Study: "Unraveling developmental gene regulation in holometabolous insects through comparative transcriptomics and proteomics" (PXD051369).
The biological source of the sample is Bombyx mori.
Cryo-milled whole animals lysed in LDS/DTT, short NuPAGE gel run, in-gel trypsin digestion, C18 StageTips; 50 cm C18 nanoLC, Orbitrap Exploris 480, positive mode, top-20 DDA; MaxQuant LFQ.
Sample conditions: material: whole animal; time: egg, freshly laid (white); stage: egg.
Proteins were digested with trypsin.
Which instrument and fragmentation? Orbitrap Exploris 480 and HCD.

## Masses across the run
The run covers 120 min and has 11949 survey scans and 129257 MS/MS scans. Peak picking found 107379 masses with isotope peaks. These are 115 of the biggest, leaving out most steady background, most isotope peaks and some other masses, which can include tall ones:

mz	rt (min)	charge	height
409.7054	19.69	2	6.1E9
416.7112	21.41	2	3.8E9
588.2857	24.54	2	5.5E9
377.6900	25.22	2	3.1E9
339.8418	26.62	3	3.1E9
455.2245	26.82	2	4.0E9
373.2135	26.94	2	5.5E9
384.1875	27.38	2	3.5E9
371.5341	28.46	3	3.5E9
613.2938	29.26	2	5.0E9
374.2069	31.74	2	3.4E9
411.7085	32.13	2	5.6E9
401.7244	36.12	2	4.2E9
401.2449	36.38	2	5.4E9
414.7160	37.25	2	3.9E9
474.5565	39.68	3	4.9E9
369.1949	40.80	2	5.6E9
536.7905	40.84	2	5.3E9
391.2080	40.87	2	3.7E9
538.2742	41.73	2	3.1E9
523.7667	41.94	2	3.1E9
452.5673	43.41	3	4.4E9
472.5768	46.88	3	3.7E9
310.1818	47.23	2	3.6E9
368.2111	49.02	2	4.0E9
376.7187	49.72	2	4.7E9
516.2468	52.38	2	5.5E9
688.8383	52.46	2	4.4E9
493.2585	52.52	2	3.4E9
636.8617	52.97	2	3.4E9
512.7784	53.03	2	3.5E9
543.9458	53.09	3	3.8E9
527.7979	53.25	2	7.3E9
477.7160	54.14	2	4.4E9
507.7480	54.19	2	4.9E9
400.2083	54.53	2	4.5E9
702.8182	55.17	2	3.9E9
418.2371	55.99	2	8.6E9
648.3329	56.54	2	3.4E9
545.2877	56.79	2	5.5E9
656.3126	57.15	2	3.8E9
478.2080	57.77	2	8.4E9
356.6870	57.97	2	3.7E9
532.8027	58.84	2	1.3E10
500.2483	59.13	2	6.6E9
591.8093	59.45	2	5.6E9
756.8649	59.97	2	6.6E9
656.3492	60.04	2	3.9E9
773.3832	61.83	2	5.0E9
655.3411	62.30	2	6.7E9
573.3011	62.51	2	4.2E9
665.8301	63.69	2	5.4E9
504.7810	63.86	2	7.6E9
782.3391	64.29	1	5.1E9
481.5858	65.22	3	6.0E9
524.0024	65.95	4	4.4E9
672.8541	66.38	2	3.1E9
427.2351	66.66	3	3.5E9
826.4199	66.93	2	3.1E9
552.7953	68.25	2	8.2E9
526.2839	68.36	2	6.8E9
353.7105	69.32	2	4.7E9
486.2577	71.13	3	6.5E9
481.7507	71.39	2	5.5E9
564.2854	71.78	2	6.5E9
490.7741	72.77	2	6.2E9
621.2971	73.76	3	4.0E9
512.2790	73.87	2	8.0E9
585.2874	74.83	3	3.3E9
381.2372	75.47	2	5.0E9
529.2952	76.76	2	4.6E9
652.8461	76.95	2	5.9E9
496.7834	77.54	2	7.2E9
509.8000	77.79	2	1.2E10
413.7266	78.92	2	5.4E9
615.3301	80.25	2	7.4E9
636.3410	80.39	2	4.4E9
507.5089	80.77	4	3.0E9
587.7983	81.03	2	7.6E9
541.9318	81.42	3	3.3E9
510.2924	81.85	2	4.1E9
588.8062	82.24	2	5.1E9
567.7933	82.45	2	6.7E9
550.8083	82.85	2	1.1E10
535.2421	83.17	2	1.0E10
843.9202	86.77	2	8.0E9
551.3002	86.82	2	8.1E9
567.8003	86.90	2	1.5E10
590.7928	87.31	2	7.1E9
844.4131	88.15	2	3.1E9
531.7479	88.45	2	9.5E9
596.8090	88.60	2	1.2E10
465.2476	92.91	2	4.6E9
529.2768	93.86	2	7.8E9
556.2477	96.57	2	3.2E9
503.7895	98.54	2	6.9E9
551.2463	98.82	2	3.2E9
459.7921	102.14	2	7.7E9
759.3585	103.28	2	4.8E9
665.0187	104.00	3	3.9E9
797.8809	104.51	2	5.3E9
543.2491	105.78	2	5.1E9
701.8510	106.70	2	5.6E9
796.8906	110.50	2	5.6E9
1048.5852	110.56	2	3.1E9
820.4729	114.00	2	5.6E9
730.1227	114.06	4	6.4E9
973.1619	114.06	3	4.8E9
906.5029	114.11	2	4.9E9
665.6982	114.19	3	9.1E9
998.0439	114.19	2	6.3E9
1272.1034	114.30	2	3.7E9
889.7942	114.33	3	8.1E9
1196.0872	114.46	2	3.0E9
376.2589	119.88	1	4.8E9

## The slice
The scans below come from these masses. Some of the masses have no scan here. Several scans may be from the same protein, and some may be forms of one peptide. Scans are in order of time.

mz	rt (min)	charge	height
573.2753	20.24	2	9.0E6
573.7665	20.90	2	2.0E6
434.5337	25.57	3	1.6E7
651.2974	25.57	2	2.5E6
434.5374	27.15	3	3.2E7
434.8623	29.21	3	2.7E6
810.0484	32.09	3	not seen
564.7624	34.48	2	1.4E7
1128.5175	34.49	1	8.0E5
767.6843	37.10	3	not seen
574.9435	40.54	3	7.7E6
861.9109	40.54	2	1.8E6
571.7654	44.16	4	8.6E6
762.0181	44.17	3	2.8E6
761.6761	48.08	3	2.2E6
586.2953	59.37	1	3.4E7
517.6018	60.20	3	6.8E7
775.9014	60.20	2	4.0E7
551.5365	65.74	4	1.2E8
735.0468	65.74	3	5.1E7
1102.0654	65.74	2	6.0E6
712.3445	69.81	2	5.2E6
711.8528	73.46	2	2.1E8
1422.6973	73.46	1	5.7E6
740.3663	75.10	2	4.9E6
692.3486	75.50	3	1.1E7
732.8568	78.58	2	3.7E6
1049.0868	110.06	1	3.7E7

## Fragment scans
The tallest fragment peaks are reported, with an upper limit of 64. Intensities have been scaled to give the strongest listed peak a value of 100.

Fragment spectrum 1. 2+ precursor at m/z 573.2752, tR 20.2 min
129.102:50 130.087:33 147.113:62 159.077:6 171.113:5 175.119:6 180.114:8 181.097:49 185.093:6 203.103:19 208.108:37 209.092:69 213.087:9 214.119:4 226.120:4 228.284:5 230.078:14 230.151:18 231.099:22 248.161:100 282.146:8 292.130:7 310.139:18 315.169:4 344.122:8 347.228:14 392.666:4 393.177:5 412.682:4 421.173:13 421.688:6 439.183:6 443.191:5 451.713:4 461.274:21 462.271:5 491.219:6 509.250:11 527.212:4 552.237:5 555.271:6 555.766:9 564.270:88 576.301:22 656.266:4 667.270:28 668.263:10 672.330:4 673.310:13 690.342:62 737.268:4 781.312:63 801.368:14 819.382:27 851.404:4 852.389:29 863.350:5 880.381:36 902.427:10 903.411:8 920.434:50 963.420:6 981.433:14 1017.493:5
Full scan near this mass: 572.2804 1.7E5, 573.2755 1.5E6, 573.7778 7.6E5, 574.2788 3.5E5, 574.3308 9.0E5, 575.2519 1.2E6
Best match: QPTENDNVTK (prob. 99%)
Protein: Vitelline membrane protein P90 (vmp90, R4I4E8)
Marked peaks: y1 at 147.11, y2 at 248.16, y3 at 347.23, y4 at 461.27, y5 at 576.30, y6 at 690.34, y7 at 819.38, y8 at 920.43, y9 at 1017.49, y9(2+) at 509.25, b2 at 226.12, y1-18 at 129.10, y1-17 at 130.09, y2-18 at 230.15, y6-18 at 672.33, y6-17 at 673.31, y7-18 at 801.37, y8-18 at 902.43, y8-17 at 903.41, y8-18(2+) at 451.71, b2-18 at 208.11, b2-17 at 209.09, b3-17 at 310.14, b4-17 at 439.18, b5-18 at 552.24, b6-18 at 667.27, b6-17 at 668.26, b7-18 at 781.31, b8-18 at 880.38, b9-18 at 981.43, precursor-18(2+) at 564.27, internal-TE-28 at 203.10, internal-TE-18 at 213.09, internal-NV at 214.12, internal-ND at 230.08, internal-TE at 231.10, internal-NVT at 315.17, internal-NDN at 344.12, internal-NDNV at 443.19

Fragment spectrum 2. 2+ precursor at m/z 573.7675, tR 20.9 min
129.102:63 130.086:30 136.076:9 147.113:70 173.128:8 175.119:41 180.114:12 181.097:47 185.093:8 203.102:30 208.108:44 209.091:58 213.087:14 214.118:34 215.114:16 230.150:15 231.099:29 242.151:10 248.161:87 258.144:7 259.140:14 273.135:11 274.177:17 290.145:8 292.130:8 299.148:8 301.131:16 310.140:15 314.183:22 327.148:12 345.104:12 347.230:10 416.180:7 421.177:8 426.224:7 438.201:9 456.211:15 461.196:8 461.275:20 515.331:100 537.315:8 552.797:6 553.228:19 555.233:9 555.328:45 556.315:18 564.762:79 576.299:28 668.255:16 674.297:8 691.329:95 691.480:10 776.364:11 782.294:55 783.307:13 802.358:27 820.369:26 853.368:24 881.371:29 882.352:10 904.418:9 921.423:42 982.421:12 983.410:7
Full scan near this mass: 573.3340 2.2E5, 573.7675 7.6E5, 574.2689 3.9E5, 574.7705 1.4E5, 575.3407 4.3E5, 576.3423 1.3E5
Compared with scan 1, the neutral mass is about 0.98 Da heavier. Shared peaks include scan 1's y1, y2, y3, y4 and y5. Shifted by that mass: that scan's y6 to 691.33, y7 to 820.37, y8 to 921.42.
Best match: QPTEN[Deamidated]DNVTK (prob. 98%)
Protein: Vitelline membrane protein P90 (vmp90, R4I4E8)
Marked peaks: y1 at 147.11, y2 at 248.16, y3 at 347.23, y4 at 461.28, y5 at 576.30, y6 at 691.33, y7 at 820.37, y8 at 921.42, b4 at 456.21, y1-18 at 129.10, y1-17 at 130.09, y2-18 at 230.15, y6-17 at 674.30, y7-18 at 802.36, b2-18 at 208.11, b2-17 at 209.09, b3-17 at 310.14, b4-18 at 438.20, b5-18 at 553.23, b6-18 at 668.26, b7-18 at 782.29, b8-18 at 881.37, b8-17 at 882.35, b9-18 at 982.42, precursor-18(2+) at 564.76, internal-TE-28 at 203.10, internal-TE-18 at 213.09, internal-NV at 214.12, internal-TE at 231.10, internal-N[Deamidated]DN at 345.10

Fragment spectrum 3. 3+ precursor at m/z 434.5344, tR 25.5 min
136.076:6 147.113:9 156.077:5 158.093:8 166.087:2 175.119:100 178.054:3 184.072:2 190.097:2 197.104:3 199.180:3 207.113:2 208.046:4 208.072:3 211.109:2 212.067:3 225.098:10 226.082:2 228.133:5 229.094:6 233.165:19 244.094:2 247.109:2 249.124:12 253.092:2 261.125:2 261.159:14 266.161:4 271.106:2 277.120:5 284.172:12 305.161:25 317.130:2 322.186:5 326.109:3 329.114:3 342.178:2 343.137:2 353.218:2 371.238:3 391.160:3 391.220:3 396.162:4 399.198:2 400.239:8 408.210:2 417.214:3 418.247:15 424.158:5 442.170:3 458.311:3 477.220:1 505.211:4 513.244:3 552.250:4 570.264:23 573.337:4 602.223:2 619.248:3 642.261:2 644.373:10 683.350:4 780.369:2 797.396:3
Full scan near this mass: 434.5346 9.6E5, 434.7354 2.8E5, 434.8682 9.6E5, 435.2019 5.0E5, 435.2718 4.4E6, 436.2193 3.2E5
Best match: FENNNLGNDHK (prob. 99%)
Protein: Vitelline membrane protein P90 (vmp90, R4I4E8)
Marked peaks: y1 at 147.11, y2 at 284.17, y3 at 399.20, y4 at 513.24, y5 at 570.26, y6 at 683.35, y6(2+) at 342.18, y7 at 797.40, b2 at 277.12, b3 at 391.16, b4 at 505.21, b5 at 619.25, y2-18 at 266.16, y5-18 at 552.25, y7-17 at 780.37, b5-17 at 602.22, a2 at 249.12, internal-NNN at 343.14, internal-GNDH at 424.16

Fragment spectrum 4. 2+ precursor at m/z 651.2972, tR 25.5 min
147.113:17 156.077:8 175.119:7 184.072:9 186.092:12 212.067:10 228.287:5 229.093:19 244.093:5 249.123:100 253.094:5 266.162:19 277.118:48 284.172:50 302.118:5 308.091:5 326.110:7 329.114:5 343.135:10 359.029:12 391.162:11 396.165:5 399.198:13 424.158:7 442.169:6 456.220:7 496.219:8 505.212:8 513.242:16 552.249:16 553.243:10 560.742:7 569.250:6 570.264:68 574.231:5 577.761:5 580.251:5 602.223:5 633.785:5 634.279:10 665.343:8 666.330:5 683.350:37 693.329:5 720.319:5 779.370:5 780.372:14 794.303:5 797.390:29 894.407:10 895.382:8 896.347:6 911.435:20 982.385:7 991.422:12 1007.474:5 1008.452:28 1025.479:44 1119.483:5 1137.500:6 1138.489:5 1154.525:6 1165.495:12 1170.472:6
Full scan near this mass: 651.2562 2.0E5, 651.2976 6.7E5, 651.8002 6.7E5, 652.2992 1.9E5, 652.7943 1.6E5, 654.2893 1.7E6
The same neutral mass as scan 3, at another charge and at about the same time. Recurring here: scan 3's b3, y1, y2, y3, y4, y5, y6 and y7.
Best match: FENNNLGNDHK (prob. 99%)
Protein: Vitelline membrane protein P90 (vmp90, R4I4E8)
Marked peaks: y1 at 147.11, y2 at 284.17, y3 at 399.20, y4 at 513.24, y5 at 570.26, y6 at 683.35, y7 at 797.39, y8 at 911.44, y8(2+) at 456.22, y9 at 1025.48, y10 at 1154.53, y10(2+) at 577.76, b2 at 277.12, b3 at 391.16, y2-18 at 266.16, y4-17 at 496.22, y5-18 at 552.25, y6-18 at 665.34, y8-17 at 894.41, y9-18 at 1007.47, y9-17 at 1008.45, y10-17 at 1137.50, b5-17 at 602.22, a2 at 249.12, internal-NN at 229.09, internal-EN at 244.09, internal-DH at 253.09, internal-NNN at 343.14, internal-GNDH at 424.16

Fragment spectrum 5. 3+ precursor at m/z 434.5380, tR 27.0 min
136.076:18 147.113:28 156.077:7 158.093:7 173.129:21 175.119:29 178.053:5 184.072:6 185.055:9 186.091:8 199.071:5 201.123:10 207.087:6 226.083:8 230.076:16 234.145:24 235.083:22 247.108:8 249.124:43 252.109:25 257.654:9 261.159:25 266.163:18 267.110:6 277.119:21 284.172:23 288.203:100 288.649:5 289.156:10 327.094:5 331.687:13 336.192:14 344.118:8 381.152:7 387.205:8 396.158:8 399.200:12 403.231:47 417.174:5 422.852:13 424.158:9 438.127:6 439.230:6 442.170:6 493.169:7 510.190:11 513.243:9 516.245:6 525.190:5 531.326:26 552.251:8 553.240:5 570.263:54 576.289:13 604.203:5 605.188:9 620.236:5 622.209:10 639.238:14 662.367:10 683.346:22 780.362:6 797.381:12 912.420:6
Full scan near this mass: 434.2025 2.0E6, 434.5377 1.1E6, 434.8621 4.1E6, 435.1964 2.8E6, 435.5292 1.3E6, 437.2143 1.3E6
Same precursor as scan 3, but 2 min later. Recurring here: scan 3's b2, y1, y2, y3, y4, y5 and y6.
Best match: FENNNLGNDHK (prob. 90%)
Protein: Vitelline membrane protein P90 (vmp90, R4I4E8)
Marked peaks: y1 at 147.11, y2 at 284.17, y3 at 399.20, y4 at 513.24, y5 at 570.26, y6 at 683.35, b2 at 277.12, y2-18 at 266.16, y5-18 at 552.25, y5-17 at 553.24, y7-17 at 780.36, a2 at 249.12, internal-GNDH at 424.16
Apparently also in the isolation window: NHEEEMKDLR (3+, m/z 434.20): y1 at 175.12, b2 at 252.11, y2 at 288.20, b3 at 381.15, y3 at 403.23, y4 at 531.33, b5 at 639.24, y5 at 662.37

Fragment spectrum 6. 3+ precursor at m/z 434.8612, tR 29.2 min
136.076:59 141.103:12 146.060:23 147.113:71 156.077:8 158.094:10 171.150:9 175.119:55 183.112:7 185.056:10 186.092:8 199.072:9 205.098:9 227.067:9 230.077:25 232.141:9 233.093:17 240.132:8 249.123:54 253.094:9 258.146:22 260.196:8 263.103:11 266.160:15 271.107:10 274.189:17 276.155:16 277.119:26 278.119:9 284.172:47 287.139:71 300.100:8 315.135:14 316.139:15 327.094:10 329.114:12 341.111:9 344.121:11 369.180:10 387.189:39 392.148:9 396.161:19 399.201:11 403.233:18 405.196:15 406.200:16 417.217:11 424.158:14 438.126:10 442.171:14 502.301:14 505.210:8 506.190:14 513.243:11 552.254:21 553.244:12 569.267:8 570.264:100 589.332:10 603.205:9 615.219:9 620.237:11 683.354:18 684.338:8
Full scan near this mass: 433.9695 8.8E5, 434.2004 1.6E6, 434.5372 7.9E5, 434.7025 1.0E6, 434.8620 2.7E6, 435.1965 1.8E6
Compared with scan 5, this peptide measures about 0.97 Da heavier. The peaks in common include scan 5's b2, y1, y2, y3, y4, y5 and y6.
Best match: FEN[Deamidated]NNLGNDHK (prob. 60%); or FENN[Deamidated]NLGNDHK (prob. 30%); or FENNN[Deamidated]LGNDHK (prob. 5%)
Protein: Vitelline membrane protein P90 (vmp90, R4I4E8)
Marked peaks under the best match: y1 at 147.11, y2 at 284.17, y3 at 399.20, y4 at 513.24, y5 at 570.26, y6 at 683.35, b2 at 277.12, b3 at 392.15, b4 at 506.19, b5 at 620.24, y2-18 at 266.16, y5-18 at 552.25, y5-17 at 553.24, b5-17 at 603.21, a2 at 249.12, internal-N[Deamidated]NN at 344.12, internal-GNDH at 424.16

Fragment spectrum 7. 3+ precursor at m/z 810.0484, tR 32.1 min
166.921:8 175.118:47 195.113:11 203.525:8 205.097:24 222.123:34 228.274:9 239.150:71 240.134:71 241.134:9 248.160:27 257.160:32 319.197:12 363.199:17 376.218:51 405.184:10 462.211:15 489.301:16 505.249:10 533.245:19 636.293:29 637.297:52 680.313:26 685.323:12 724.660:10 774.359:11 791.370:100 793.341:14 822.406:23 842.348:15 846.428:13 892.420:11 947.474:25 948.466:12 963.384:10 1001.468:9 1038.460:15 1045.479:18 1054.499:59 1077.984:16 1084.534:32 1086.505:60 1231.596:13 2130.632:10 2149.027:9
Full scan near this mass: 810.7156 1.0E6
Best match: KQPGSM[Oxidation]ATNEHFHTNNEIGATK (prob. 90%)
Protein: Vitelline membrane protein P90 (vmp90, R4I4E8)
Marked peaks: y2 at 248.16, y3 at 319.20, y4 at 376.22, y5 at 489.30, y8 at 846.43, y9 at 947.47, y10 at 1084.53, y11 at 1231.60, y16(2+) at 892.42, y20(3+) at 724.66, b2 at 257.16, y20-17(2+) at 1077.98, b2-18 at 239.15, b2-17 at 240.13

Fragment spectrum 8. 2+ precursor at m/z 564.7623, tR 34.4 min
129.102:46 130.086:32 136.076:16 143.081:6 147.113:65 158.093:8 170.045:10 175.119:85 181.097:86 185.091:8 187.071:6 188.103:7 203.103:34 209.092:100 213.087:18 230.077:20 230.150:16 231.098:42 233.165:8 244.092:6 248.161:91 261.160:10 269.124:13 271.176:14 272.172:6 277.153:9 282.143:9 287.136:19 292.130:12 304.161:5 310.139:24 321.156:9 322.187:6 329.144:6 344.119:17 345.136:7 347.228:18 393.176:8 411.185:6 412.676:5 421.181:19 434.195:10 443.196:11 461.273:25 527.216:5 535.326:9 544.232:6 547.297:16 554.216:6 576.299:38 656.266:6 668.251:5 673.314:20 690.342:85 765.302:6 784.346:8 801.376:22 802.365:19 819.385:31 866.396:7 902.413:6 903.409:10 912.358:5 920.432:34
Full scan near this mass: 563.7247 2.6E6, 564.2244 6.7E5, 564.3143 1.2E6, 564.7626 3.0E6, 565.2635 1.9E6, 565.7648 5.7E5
Against scan 1, the neutral mass is about 17.03 Da lighter. Shared peaks include that scan's y1, y2, y3, y4, y5, y6, y7 and y8. Shifted by that mass: scan 1's b2 to 209.09.
Best match: [Gln->pyro-Glu]-QPTENDNVTK (prob. 99%)
Protein: Vitelline membrane protein P90 (vmp90, R4I4E8)
Marked peaks: y1 at 147.11, y2 at 248.16, y3 at 347.23, y4 at 461.27, y5 at 576.30, y6 at 690.34, y7 at 819.39, y8 at 920.43, b2 at 209.09, b3 at 310.14, b6 at 668.25, y1-18 at 129.10, y1-17 at 130.09, y2-18 at 230.15, y6-17 at 673.31, y7-18 at 801.38, y7-17 at 802.37, y8-17 at 903.41, b3-18 at 292.13, a2 at 181.10, a3 at 282.14, internal-TE-28 at 203.10, internal-TE-18 at 213.09, internal-ND at 230.08, internal-TE at 231.10, internal-EN at 244.09, internal-DNV at 329.14, internal-NDN at 344.12

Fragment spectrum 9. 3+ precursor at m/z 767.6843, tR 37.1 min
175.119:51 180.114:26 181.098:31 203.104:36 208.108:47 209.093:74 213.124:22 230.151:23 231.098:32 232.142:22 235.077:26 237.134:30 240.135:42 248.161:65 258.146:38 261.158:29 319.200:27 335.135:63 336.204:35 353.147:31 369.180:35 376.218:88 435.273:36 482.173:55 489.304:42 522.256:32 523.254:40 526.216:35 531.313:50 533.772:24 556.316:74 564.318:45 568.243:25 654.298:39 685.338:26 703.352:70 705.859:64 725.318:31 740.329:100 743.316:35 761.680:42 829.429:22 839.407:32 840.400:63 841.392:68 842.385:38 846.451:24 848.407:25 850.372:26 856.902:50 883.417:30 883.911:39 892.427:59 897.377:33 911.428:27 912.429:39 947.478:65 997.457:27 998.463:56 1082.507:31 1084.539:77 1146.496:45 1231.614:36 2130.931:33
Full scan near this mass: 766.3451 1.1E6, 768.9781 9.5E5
Best match: QPGSM[Oxidation]ATNEHFHTNNEIGATK isolated at M+1 (prob. 85%)
Protein: Vitelline membrane protein P90 (vmp90, R4I4E8)
Marked peaks: y2 at 248.16, y3 at 319.20, y4 at 376.22, y5 at 489.30, y9 at 947.48, y10 at 1084.54, y11 at 1231.61, y15(2+) at 856.90, y16(2+) at 892.43, y2-18 at 230.15, y10-18(2+) at 533.77, y16-18(2+) at 883.42, y16-17(2+) at 883.91, b2-18 at 208.11, b2-17 at 209.09, b4-17 at 353.15, b10-18(2+) at 526.22, b16-18(2+) at 897.38, precursor-17(3+) at 761.68

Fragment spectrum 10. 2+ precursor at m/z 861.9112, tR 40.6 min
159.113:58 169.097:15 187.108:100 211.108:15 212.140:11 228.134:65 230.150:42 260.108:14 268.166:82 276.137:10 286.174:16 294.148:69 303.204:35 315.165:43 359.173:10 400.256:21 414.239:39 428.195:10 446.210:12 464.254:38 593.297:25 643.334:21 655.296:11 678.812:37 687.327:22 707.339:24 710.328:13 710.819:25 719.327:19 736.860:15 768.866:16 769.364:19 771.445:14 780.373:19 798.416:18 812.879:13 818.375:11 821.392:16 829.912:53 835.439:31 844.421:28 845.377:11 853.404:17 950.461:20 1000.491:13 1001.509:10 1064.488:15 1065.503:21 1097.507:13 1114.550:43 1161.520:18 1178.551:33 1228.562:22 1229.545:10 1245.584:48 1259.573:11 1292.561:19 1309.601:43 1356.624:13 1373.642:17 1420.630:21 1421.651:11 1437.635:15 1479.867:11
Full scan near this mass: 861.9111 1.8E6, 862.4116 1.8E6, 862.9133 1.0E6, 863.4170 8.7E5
Best match: VSVQMNNDKNEGLM[Oxidation]K (prob. 99%)
Protein: Vitelline membrane protein P90 (vmp90, R4I4E8)
Marked peaks: y2 at 294.15, y4 at 464.25, y5 at 593.30, y6 at 707.34, y7 at 835.44, y8 at 950.46, y9 at 1064.49, y10 at 1178.55, y11 at 1309.60, y11(2+) at 655.30, y12 at 1437.64, y12(2+) at 719.33, y13(2+) at 768.87, b2 at 187.11, b3 at 286.17, b4 at 414.24, b11 at 1259.57, y2-64 at 230.15, y2-18 at 276.14, y4-64 at 400.26, y10-64 at 1114.55, y10-17 at 1161.52, y11-64 at 1245.58, y11-17 at 1292.56, y12-64 at 1373.64, y12-17 at 1420.63, y12-64(2+) at 687.33, y12-18(2+) at 710.33, y12-17(2+) at 710.82, y13-64(2+) at 736.86, b2-18 at 169.10, b3-18 at 268.17, a2 at 159.11, precursor-64(2+) at 829.91, precursor-17(2+) at 853.40, internal-VQ at 228.13, internal-QM at 260.11, internal-SVQ at 315.17, internal-VQM at 359.17, internal-SVQM at 446.21, y13(2+) isotope at 769.36

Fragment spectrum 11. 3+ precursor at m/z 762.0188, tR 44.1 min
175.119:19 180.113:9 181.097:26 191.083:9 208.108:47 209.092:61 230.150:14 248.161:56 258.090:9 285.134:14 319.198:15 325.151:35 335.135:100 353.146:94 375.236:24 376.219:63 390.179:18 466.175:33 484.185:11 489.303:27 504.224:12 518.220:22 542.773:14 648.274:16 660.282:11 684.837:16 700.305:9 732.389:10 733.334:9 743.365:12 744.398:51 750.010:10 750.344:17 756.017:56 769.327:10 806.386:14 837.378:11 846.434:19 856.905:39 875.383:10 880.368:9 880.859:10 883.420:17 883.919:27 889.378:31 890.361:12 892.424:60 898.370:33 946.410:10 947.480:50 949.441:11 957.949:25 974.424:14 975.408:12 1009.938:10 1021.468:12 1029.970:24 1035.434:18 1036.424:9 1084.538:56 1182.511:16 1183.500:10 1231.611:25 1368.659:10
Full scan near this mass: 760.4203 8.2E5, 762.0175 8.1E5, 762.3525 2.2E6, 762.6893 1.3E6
Against scan 7, the neutral mass is about 144.09 Da lighter. Shared peaks include scan 7's y3, y4, y5, y8, y9, y10, y11 and y16(2+).
Best match: QPGSMATNEHFHTNNEIGATK (prob. 99%)
Protein: Vitelline membrane protein P90 (vmp90, R4I4E8)
Marked peaks: y2 at 248.16, y3 at 319.20, y4 at 376.22, y5 at 489.30, y7 at 732.39, y8 at 846.43, y9 at 947.48, y10 at 1084.54, y10(2+) at 542.77, y11 at 1231.61, y12 at 1368.66, y12(2+) at 684.84, y14(2+) at 806.39, y15(2+) at 856.91, y16(2+) at 892.42, y17(2+) at 957.95, y19(2+) at 1029.97, b16(2+) at 898.37, y2-18 at 230.15, y16-18(2+) at 883.42, b2-18 at 208.11, b2-17 at 209.09, b4-17 at 353.15, b5-17 at 484.19, b8-18 at 769.33, b10-18 at 1035.43, b10-17 at 1036.42, b10-18(2+) at 518.22, b11-18 at 1182.51, b12-18(2+) at 660.28, b16-18(2+) at 889.38, b17-17(2+) at 946.41, b18-18(2+) at 974.42, b19-18(2+) at 1009.94, precursor-18(3+) at 756.02, internal-HF at 285.13, y16-18(2+) isotope at 883.92

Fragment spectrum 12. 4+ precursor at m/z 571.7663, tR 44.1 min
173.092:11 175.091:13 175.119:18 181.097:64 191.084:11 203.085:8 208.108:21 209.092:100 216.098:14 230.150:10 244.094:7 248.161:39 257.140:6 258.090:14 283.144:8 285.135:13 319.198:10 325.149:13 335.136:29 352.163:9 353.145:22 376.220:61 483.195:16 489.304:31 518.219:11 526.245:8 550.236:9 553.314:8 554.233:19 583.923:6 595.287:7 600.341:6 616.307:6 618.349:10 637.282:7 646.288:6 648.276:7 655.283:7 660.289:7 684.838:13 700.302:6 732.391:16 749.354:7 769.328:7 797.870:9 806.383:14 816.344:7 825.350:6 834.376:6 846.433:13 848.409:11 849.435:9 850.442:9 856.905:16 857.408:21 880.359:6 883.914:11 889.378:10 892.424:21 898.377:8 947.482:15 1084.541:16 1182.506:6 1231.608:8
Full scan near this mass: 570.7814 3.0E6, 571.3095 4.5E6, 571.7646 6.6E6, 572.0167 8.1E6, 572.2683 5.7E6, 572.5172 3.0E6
Same neutral mass as scan 11, in a different charge state and at about the same time. Shared peaks include that scan's y8, y9, y10, y11, y12(2+), y14(2+), y15(2+) and y16(2+).
Best match: QPGSMATNEHFHTNNEIGATK (prob. 99%)
Protein: Vitelline membrane protein P90 (vmp90, R4I4E8)
Marked peaks: y2 at 248.16, y3 at 319.20, y4 at 376.22, y5 at 489.30, y6 at 618.35, y7 at 732.39, y8 at 846.43, y9 at 947.48, y10 at 1084.54, y11 at 1231.61, y11(2+) at 616.31, y12(2+) at 684.84, y13(2+) at 749.35, y14(2+) at 806.38, y15(2+) at 856.91, y16(2+) at 892.42, y16(3+) at 595.29, b3 at 283.14, b16(2+) at 898.38, y2-18 at 230.15, y6-18 at 600.34, y14-17(2+) at 797.87, y16-17(2+) at 883.91, b2-18 at 208.11, b2-17 at 209.09, b4-18 at 352.16, b4-17 at 353.15, b7-18 at 655.28, b8-18 at 769.33, b11-18 at 1182.51, b12-18(2+) at 660.29, b15-17(2+) at 825.35, b16-18(2+) at 889.38, internal-AT at 173.09, internal-MA-28 at 175.09, internal-MA at 203.09, internal-TN at 216.10, internal-NE at 244.09, internal-HF-28 at 257.14, internal-HF at 285.14, y15(2+) isotope at 857.41

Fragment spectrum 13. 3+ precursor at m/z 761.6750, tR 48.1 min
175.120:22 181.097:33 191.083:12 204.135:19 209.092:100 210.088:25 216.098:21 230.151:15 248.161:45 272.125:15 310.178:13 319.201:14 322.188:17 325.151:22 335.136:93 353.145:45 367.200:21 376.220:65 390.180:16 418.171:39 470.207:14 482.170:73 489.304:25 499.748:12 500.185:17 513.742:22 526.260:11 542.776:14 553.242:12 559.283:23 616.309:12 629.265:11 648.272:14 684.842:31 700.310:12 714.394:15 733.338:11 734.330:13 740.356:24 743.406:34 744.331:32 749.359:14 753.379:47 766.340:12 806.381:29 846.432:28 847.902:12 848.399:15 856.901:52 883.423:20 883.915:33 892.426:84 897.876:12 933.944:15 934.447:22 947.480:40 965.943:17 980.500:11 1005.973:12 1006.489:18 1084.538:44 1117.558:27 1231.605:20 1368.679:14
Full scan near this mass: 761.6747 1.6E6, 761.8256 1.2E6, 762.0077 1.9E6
Against scan 11, the neutral mass is about 1.03 Da lighter. Shared peaks include scan 11's y10, y10(2+), y11, y12, y12(2+), y14(2+), y15(2+) and y16(2+).
Best match: [Gln->pyro-Glu]-QPGSM[Oxidation]ATNEHFHTNNEIGATK (prob. 99%)
Protein: Vitelline membrane protein P90 (vmp90, R4I4E8)
Marked peaks: y2 at 248.16, y3 at 319.20, y4 at 376.22, y5 at 489.30, y8 at 846.43, y9 at 947.48, y10 at 1084.54, y10(2+) at 542.78, y11 at 1231.61, y11(2+) at 616.31, y12 at 1368.68, y12(2+) at 684.84, y13(2+) at 749.36, y14(2+) at 806.38, y15(2+) at 856.90, y16(2+) at 892.43, y17(2+) at 965.94, b2 at 209.09, b4 at 353.15, b5 at 500.19, b16(2+) at 897.88, y2-18 at 230.15, y13-18(2+) at 740.36, y15-18(2+) at 847.90, y15-17(2+) at 848.40, y16-18(2+) at 883.42, y16-17(2+) at 883.92, y17-64(2+) at 933.94, b2-18 at 191.08, b4-18 at 335.14, b5-18 at 482.17, a2 at 181.10, a4 at 325.15, internal-TN at 216.10, y17-64(2+) isotope at 934.45

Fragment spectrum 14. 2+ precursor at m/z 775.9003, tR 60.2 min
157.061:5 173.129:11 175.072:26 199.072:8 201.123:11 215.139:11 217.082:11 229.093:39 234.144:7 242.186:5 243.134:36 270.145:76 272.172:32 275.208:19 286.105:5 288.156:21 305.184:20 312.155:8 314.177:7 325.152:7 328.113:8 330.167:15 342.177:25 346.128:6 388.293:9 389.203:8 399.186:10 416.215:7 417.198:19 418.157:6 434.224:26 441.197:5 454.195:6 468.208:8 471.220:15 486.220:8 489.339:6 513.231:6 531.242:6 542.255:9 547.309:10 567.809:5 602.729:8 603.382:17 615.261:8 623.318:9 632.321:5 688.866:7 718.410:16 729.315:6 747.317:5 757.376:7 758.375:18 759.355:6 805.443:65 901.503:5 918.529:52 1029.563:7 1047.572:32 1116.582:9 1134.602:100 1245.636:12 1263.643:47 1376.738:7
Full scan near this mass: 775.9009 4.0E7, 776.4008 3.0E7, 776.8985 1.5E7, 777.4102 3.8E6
Best match: SSLESELSDNTLKK (prob. 99%)
Protein: Vitelline membrane protein P90 (vmp90, R4I4E8)
Marked peaks: y2 at 275.21, y3 at 388.29, y4 at 489.34, y5 at 603.38, y6 at 718.41, y7 at 805.44, y8 at 918.53, y9 at 1047.57, y10 at 1134.60, y10(2+) at 567.81, y11 at 1263.64, y11(2+) at 632.32, y12 at 1376.74, y12(2+) at 688.87, b2 at 175.07, b3 at 288.16, b4 at 417.20, y8-17 at 901.50, y9-18 at 1029.56, y10-18 at 1116.58, y11-18 at 1245.64, y11-18(2+) at 623.32, b2-18 at 157.06, b3-18 at 270.15, b4-18 at 399.19, b5-18 at 486.22, b6-18 at 615.26, a4 at 389.20, internal-SL-28 at 173.13, internal-ES-18 at 199.07, internal-SL at 201.12, internal-TL at 215.14, internal-ES at 217.08, internal-LK at 242.19, internal-LE at 243.13, internal-SLE-18 at 312.16, internal-SLE at 330.17, internal-SDNT at 418.16

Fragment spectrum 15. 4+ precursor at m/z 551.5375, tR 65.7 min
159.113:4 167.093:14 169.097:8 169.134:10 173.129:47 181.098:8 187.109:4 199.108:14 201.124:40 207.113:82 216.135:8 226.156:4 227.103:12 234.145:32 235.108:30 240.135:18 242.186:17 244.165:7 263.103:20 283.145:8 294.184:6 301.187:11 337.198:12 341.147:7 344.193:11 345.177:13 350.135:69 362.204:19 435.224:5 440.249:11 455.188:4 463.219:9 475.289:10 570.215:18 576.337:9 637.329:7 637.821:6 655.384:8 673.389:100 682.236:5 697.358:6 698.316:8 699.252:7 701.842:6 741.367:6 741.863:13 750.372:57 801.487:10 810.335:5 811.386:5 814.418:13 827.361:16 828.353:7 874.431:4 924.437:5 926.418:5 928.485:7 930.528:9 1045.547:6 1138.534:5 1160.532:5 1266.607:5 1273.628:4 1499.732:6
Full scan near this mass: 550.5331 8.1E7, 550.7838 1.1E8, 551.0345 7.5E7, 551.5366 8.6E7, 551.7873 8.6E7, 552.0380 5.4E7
Best match: ISFDLKPENNDEKPTIQSK (prob. 99%)
Protein: Vitelline membrane protein P90 (vmp90, R4I4E8)
Marked peaks: y2 at 234.15, y3 at 362.20, y4 at 475.29, y5 at 576.34, y6 at 673.39, y6(2+) at 337.20, y7 at 801.49, y8 at 930.53, y9 at 1045.55, y11(2+) at 637.33, y13 at 1499.73, y13(2+) at 750.37, y16(2+) at 928.49, y18(3+) at 697.36, b2 at 201.12, b4 at 463.22, y2-18 at 216.14, y3-18 at 344.19, y3-17 at 345.18, y6-18 at 655.38, y13-18(2+) at 741.37, y13-17(2+) at 741.86, a2 at 173.13, a4 at 435.22, internal-PT-18 at 181.10, internal-PT at 199.11, internal-SF-28 at 207.11, internal-KP at 226.16, internal-PE at 227.10, internal-SF at 235.11, internal-LK at 242.19, internal-FD at 263.10, internal-PEN at 341.15, internal-SFD at 350.14, internal-PTIQ at 440.25, internal-PENN at 455.19, internal-PENND at 570.22

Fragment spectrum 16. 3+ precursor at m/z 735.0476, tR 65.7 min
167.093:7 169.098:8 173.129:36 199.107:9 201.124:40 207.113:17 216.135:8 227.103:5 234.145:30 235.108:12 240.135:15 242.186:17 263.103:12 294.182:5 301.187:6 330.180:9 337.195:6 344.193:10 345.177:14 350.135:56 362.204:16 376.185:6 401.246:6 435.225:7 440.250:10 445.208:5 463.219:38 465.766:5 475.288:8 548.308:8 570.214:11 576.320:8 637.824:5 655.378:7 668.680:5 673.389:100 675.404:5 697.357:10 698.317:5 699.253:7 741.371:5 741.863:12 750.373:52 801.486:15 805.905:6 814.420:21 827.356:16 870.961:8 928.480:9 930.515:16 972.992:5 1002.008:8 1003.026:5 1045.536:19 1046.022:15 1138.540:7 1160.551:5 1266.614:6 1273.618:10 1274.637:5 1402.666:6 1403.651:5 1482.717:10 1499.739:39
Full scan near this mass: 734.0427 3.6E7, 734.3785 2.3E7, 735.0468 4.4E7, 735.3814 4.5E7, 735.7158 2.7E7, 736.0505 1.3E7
The same neutral mass as scan 15, at another charge and at about the same time. Recurring here: that scan's y4, y6, y6(2+), y7, y13, y13(2+), y16(2+) and y18(3+).
Best match: ISFDLKPENNDEKPTIQSK (prob. 99%)
Protein: Vitelline membrane protein P90 (vmp90, R4I4E8)
Marked peaks: y2 at 234.15, y3 at 362.20, y4 at 475.29, y6 at 673.39, y6(2+) at 337.20, y7 at 801.49, y7(2+) at 401.25, y8(2+) at 465.77, y13 at 1499.74, y13(2+) at 750.37, y14(2+) at 814.42, y15(2+) at 870.96, y16(2+) at 928.48, y17(2+) at 1002.01, y18(3+) at 697.36, b2 at 201.12, b4 at 463.22, b11 at 1273.62, y2-18 at 216.14, y3-18 at 344.19, y3-17 at 345.18, y6-18 at 655.38, y13-17 at 1482.72, y13-18(2+) at 741.37, y13-17(2+) at 741.86, b3-18 at 330.18, b4-18 at 445.21, a2 at 173.13, a4 at 435.23, internal-PT at 199.11, internal-SF-28 at 207.11, internal-PE at 227.10, internal-SF at 235.11, internal-LK at 242.19, internal-FD at 263.10, internal-SFD at 350.14, internal-FDL at 376.19, internal-PTIQ at 440.25, internal-PENND at 570.21

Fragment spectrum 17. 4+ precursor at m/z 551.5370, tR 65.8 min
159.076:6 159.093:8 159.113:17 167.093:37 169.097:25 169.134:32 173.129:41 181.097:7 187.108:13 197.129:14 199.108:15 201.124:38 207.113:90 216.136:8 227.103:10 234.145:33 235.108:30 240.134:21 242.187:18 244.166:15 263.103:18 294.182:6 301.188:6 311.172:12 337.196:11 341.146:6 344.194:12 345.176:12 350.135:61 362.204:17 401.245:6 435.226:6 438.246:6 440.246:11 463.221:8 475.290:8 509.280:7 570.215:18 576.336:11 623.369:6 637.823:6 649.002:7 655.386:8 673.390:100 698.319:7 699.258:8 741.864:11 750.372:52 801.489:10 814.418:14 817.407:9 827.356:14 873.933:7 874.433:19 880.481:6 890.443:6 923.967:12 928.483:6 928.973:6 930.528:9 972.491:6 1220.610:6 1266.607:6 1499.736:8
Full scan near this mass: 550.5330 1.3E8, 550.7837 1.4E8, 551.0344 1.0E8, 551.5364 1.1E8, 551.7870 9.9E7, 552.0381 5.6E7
The same precursor as scan 15 and at about the same time. Shared peaks include scan 15's y5, y6, y6(2+), y7, y8, y13, y13(2+) and y16(2+).
Best match: ISFDLKPENNDEKPTIQSK (prob. 99%)
Protein: Vitelline membrane protein P90 (vmp90, R4I4E8)
Marked peaks: y2 at 234.15, y3 at 362.20, y4 at 475.29, y5 at 576.34, y6 at 673.39, y6(2+) at 337.20, y7 at 801.49, y7(2+) at 401.25, y8 at 930.53, y13 at 1499.74, y13(2+) at 750.37, y14(2+) at 814.42, y16(2+) at 928.48, b2 at 201.12, b4 at 463.22, y2-18 at 216.14, y3-18 at 344.19, y3-17 at 345.18, y13-17(2+) at 741.86, a2 at 173.13, a4 at 435.23, internal-PEN at 341.15, internal-SFD at 350.14, internal-PENND at 570.22, internal-PENNDE at 699.26

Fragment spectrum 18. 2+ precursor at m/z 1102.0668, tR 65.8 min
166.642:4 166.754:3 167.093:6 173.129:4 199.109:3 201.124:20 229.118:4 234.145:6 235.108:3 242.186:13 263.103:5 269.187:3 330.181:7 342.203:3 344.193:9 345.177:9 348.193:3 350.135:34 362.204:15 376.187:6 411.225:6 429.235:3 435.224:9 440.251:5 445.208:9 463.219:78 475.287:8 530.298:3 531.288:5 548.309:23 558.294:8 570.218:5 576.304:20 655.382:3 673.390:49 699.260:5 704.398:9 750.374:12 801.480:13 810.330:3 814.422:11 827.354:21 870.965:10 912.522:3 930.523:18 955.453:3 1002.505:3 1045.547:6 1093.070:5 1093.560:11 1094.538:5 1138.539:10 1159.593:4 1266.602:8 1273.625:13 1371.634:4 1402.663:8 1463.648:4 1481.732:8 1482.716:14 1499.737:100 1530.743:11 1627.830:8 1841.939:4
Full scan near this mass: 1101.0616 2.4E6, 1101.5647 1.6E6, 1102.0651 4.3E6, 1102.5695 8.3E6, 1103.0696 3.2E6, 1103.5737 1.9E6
The same neutral mass as scan 17, at another charge and at about the same time. Recurring here: that scan's y3, y4, y6, y7, y8, y13, y13(2+) and y14(2+).
Best match: ISFDLKPENNDEKPTIQSK (prob. 99%)
Protein: Vitelline membrane protein P90 (vmp90, R4I4E8)
Marked peaks: y2 at 234.15, y3 at 362.20, y4 at 475.29, y6 at 673.39, y7 at 801.48, y8 at 930.52, y9 at 1045.55, y10 at 1159.59, y13 at 1499.74, y13(2+) at 750.37, y14 at 1627.83, y14(2+) at 814.42, y15(2+) at 870.97, b2 at 201.12, b3 at 348.19, b4 at 463.22, b5 at 576.30, b6 at 704.40, b11 at 1273.63, b12 at 1402.66, b13 at 1530.74, b16 at 1841.94, y3-18 at 344.19, y3-17 at 345.18, y6-18 at 655.38, y8-18 at 912.52, y13-18 at 1481.73, y13-17 at 1482.72, b3-18 at 330.18, b4-18 at 445.21, b5-18 at 558.29, a2 at 173.13, a4 at 435.22, a5 at 548.31, precursor-18(2+) at 1093.07, precursor-17(2+) at 1093.56, internal-PT at 199.11, internal-DL at 229.12, internal-SF at 235.11, internal-LK at 242.19, internal-FD at 263.10, internal-SFD at 350.14, internal-FDL at 376.19, internal-PTIQ at 440.25, internal-PENND at 570.22, internal-PENNDE at 699.26

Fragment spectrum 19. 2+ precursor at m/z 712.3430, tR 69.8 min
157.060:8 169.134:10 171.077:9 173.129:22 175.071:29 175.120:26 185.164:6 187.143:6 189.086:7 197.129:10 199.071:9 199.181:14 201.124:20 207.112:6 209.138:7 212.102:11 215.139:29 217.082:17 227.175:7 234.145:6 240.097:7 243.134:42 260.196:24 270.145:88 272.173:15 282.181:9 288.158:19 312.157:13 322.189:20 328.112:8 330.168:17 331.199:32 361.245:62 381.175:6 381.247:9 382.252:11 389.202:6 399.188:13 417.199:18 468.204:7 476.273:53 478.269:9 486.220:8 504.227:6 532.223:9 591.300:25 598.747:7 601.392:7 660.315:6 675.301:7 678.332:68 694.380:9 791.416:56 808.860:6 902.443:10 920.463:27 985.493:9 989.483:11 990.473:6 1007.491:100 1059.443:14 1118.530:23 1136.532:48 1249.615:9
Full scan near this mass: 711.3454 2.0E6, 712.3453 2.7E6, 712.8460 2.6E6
Compared with scan 14, the neutral mass is about 127.11 Da lighter. The peaks in common include that scan's b2, b3 and b4. Moved by the same mass: that scan's y5 to 476.27 (y4 here), y6 to 591.30 (y5 here), y7 to 678.33 (y6 here), y8 to 791.42 (y7 here), y9 to 920.46 (y8 here).
Best match: SSLESELSDN[Deamidated]TLK (prob. 99%)
Protein: Vitelline membrane protein P90 (vmp90, R4I4E8)
Marked peaks: y2 at 260.20, y3 at 361.25, y4 at 476.27, y5 at 591.30, y6 at 678.33, y7 at 791.42, y8 at 920.46, y9 at 1007.49, y10 at 1136.53, y11 at 1249.62, b2 at 175.07, b3 at 288.16, b4 at 417.20, b5 at 504.23, y6-18 at 660.32, y8-18 at 902.44, y9-18 at 989.48, y9-17 at 990.47, y10-18 at 1118.53, b2-18 at 157.06, b3-18 at 270.15, b4-18 at 399.19, b5-18 at 486.22, a4 at 389.20, internal-SL-28 at 173.13, internal-TL-28 at 187.14, internal-ES-28 at 189.09, internal-TL-18 at 197.13, internal-ES-18 at 199.07, internal-SL at 201.12, internal-TL at 215.14, internal-ES at 217.08, internal-LE at 243.13, internal-SLE-18 at 312.16, internal-SLE at 330.17

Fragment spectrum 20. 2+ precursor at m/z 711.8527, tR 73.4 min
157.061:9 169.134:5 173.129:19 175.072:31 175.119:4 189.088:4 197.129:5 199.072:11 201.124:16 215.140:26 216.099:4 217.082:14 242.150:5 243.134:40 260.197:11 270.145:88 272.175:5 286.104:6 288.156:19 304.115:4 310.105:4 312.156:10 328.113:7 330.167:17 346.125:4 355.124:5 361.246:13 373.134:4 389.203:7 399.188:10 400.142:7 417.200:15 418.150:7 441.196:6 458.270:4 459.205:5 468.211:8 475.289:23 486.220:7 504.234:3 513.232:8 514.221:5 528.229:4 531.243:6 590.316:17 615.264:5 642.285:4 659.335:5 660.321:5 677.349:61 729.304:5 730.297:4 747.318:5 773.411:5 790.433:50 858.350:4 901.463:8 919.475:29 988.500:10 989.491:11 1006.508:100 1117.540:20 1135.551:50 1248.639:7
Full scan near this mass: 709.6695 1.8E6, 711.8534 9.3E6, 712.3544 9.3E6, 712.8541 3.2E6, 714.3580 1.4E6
Compared with scan 19, the neutral mass is about 0.98 Da lighter. Recurring here: that scan's b2, b3, b4, b5, y2 and y3. Moved by the same mass: that scan's y4 to 475.29, y5 to 590.32, y6 to 677.35, y7 to 790.43, y8 to 919.48.
Best match: SSLESELSDNTLK (prob. 99%)
Protein: Vitelline membrane protein P90 (vmp90, R4I4E8)
Marked peaks: y2 at 260.20, y3 at 361.25, y4 at 475.29, y5 at 590.32, y6 at 677.35, y7 at 790.43, y8 at 919.48, y9 at 1006.51, y10 at 1135.55, y11 at 1248.64, b2 at 175.07, b3 at 288.16, b4 at 417.20, b5 at 504.23, y6-18 at 659.34, y6-17 at 660.32, y7-17 at 773.41, y8-18 at 901.46, y9-18 at 988.50, y9-17 at 989.49, y10-18 at 1117.54, b2-18 at 157.06, b3-18 at 270.15, b4-18 at 399.19, b5-18 at 486.22, b6-18 at 615.26, a4 at 389.20, internal-SL-28 at 173.13, internal-ES-28 at 189.09, internal-TL-18 at 197.13, internal-ES-18 at 199.07, internal-SL at 201.12, internal-TL at 215.14, internal-NT at 216.10, internal-ES at 217.08, internal-LE at 243.13, internal-SLE-18 at 312.16, internal-ESE-18 at 328.11, internal-SLE at 330.17, internal-ESE at 346.13

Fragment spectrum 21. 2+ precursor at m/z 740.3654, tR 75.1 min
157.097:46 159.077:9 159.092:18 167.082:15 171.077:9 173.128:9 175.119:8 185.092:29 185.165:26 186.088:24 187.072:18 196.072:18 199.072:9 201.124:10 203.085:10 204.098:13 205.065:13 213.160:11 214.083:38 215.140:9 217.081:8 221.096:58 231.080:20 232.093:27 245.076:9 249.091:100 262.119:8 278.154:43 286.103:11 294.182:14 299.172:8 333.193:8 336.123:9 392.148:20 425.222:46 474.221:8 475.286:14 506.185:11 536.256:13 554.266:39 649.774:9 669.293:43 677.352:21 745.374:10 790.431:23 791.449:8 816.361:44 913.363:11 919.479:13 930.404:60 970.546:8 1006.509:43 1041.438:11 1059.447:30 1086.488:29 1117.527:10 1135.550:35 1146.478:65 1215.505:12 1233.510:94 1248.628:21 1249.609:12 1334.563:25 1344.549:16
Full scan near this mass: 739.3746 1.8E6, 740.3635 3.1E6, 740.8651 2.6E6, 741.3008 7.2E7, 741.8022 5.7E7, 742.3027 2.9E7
Relative to scan 20, this peptide measures about 57.03 Da heavier. Shared peaks include that scan's y4, y6, y7, y8, y9, y10 and y11. Shifted by that mass: that scan's b2 to 232.09, b4 to 474.22.
Best match: [Carbamidomethyl]-SSLESELSDNTLK (prob. 70%)
Protein: Vitelline membrane protein P90 (vmp90, R4I4E8), if the peptide is right
Marked peaks: y4 at 475.29, y6 at 677.35, y7 at 790.43, y8 at 919.48, y9 at 1006.51, y10 at 1135.55, y11 at 1248.63, b2 at 232.09, b4 at 474.22, y10-18 at 1117.53, b2-18 at 214.08, a2 at 204.10

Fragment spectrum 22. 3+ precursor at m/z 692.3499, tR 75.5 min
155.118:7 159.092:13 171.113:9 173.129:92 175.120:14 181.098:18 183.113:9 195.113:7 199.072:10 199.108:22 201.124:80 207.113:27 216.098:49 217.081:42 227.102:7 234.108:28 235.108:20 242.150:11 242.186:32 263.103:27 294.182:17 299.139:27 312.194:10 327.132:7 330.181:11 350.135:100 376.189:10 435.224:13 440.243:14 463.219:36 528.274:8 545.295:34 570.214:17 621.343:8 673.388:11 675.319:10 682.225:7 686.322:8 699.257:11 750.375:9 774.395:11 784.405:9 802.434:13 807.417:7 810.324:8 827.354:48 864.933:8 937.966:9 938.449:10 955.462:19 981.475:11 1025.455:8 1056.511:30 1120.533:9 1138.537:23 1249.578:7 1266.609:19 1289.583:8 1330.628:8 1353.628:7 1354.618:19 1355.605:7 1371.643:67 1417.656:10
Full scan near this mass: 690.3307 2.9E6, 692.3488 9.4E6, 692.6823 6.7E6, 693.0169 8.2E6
Compared with scan 17, the neutral mass is about 128.09 Da lighter. The peaks in common include that scan's b2 and b4. Shifted by that mass: that scan's y3 to 234.11 (y2 here), y6 to 545.30 (y5 here), y7 to 673.39 (y6 here), y8 to 802.43 (y7 here), y13 to 1371.64 (y12 here).
Best match: ISFDLKPENNDEKPTIQS (prob. 99%)
Protein: Vitelline membrane protein P90 (vmp90, R4I4E8)
Marked peaks: y2 at 234.11, y5 at 545.30, y6 at 673.39, y7 at 802.43, y12 at 1371.64, y12(2+) at 686.32, y13(2+) at 750.38, y16(2+) at 937.97, y17(2+) at 981.48, b2 at 201.12, b4 at 463.22, b15(2+) at 864.93, y2-18 at 216.10, y2-17 at 217.08, y5-17 at 528.27, y12-18 at 1353.63, y12-17 at 1354.62, b2-18 at 183.11, b3-18 at 330.18, a2 at 173.13, a4 at 435.22, internal-PT-28 at 171.11, internal-PT-18 at 181.10, internal-PT at 199.11, internal-SF-28 at 207.11, internal-PE at 227.10, internal-SF at 235.11, internal-IQ at 242.15, internal-LK at 242.19, internal-FD at 263.10, internal-PTI-18 at 294.18, internal-PTI at 312.19, internal-SFD at 350.14, internal-FDL at 376.19, internal-PENND at 570.21, internal-PENNDE at 699.26

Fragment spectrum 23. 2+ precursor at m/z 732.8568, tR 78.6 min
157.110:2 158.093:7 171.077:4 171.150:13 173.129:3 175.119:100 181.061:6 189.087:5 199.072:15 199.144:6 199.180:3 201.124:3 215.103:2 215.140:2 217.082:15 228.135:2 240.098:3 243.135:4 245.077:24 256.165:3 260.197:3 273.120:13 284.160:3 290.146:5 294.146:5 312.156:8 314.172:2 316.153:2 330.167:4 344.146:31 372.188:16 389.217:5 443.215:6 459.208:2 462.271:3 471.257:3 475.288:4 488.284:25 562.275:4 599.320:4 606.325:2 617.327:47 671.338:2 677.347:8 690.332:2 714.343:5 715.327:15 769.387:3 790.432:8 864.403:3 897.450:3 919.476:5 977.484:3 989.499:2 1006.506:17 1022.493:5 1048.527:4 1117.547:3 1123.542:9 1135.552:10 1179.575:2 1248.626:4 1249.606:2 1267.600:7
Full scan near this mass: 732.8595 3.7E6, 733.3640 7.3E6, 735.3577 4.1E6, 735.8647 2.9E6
Compared with scan 20, the neutral mass is about 42.01 Da heavier. Recurring here: scan 20's y2, y4, y6, y7, y8, y9, y10 and y11. Shifted by that mass: scan 20's b2 to 217.08, b3 to 330.17, b4 to 459.21.
Best match: [Acetyl]-SSLESELSDNTLK (prob. 85%)
Protein: Vitelline membrane protein P90 (vmp90, R4I4E8)
Marked peaks: y2 at 260.20, y4 at 475.29, y6 at 677.35, y7 at 790.43, y8 at 919.48, y9 at 1006.51, y10 at 1135.55, y11 at 1248.63, b2 at 217.08, b3 at 330.17, b4 at 459.21, y10-18 at 1117.55, b2-18 at 199.07, b3-18 at 312.16, a2 at 189.09, internal-LSD at 316.15

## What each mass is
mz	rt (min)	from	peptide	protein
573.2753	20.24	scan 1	QPTENDNVTK	vmp90
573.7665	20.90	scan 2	QPTEN[Deamidated]DNVTK	vmp90
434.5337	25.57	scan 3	FENNNLGNDHK	vmp90
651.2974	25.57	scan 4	FENNNLGNDHK	vmp90
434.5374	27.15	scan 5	FENNNLGNDHK	vmp90
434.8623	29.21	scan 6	FEN[Deamidated]NNLGNDHK (site uncertain)	vmp90
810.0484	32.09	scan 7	KQPGSM[Oxidation]ATNEHFHTNNEIGATK	vmp90
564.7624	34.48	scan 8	[Gln->pyro-Glu]-QPTENDNVTK	vmp90
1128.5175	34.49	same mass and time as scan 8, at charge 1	[Gln->pyro-Glu]-QPTENDNVTK	vmp90
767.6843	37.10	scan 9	QPGSM[Oxidation]ATNEHFHTNNEIGATK isolated at M+1	vmp90
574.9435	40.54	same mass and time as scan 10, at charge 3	VSVQMNNDKNEGLM[Oxidation]K	vmp90
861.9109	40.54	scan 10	VSVQMNNDKNEGLM[Oxidation]K	vmp90
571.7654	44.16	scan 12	QPGSMATNEHFHTNNEIGATK	vmp90
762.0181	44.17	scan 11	QPGSMATNEHFHTNNEIGATK	vmp90
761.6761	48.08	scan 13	[Gln->pyro-Glu]-QPGSM[Oxidation]ATNEHFHTNNEIGATK	vmp90
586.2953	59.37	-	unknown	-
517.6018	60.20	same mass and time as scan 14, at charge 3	SSLESELSDNTLKK	vmp90
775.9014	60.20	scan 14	SSLESELSDNTLKK	vmp90
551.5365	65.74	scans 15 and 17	ISFDLKPENNDEKPTIQSK	vmp90
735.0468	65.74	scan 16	ISFDLKPENNDEKPTIQSK	vmp90
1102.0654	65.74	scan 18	ISFDLKPENNDEKPTIQSK	vmp90
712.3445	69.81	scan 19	SSLESELSDN[Deamidated]TLK	vmp90
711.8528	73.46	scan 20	SSLESELSDNTLK	vmp90
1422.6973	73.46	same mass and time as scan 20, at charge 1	SSLESELSDNTLK	vmp90
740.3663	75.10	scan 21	[Carbamidomethyl]-SSLESELSDNTLK (uncertain)	vmp90, if the peptide is right
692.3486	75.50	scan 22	ISFDLKPENNDEKPTIQS	vmp90
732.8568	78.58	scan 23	[Acetyl]-SSLESELSDNTLK	vmp90
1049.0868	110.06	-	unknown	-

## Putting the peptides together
- Scans 1, 2, 3, 4, 5, 6, 7, 8, 9, 10, 11, 12, 13, 14, 15, 16, 17, 18, 19, 20, 22 and 23: 9 peptides of Vitelline membrane protein P90 (vmp90, R4I4E8). These scans cover residues 318-328, 333-367, 381-399 and 457-481 of its 719 residues. Scan 21 may belong here too.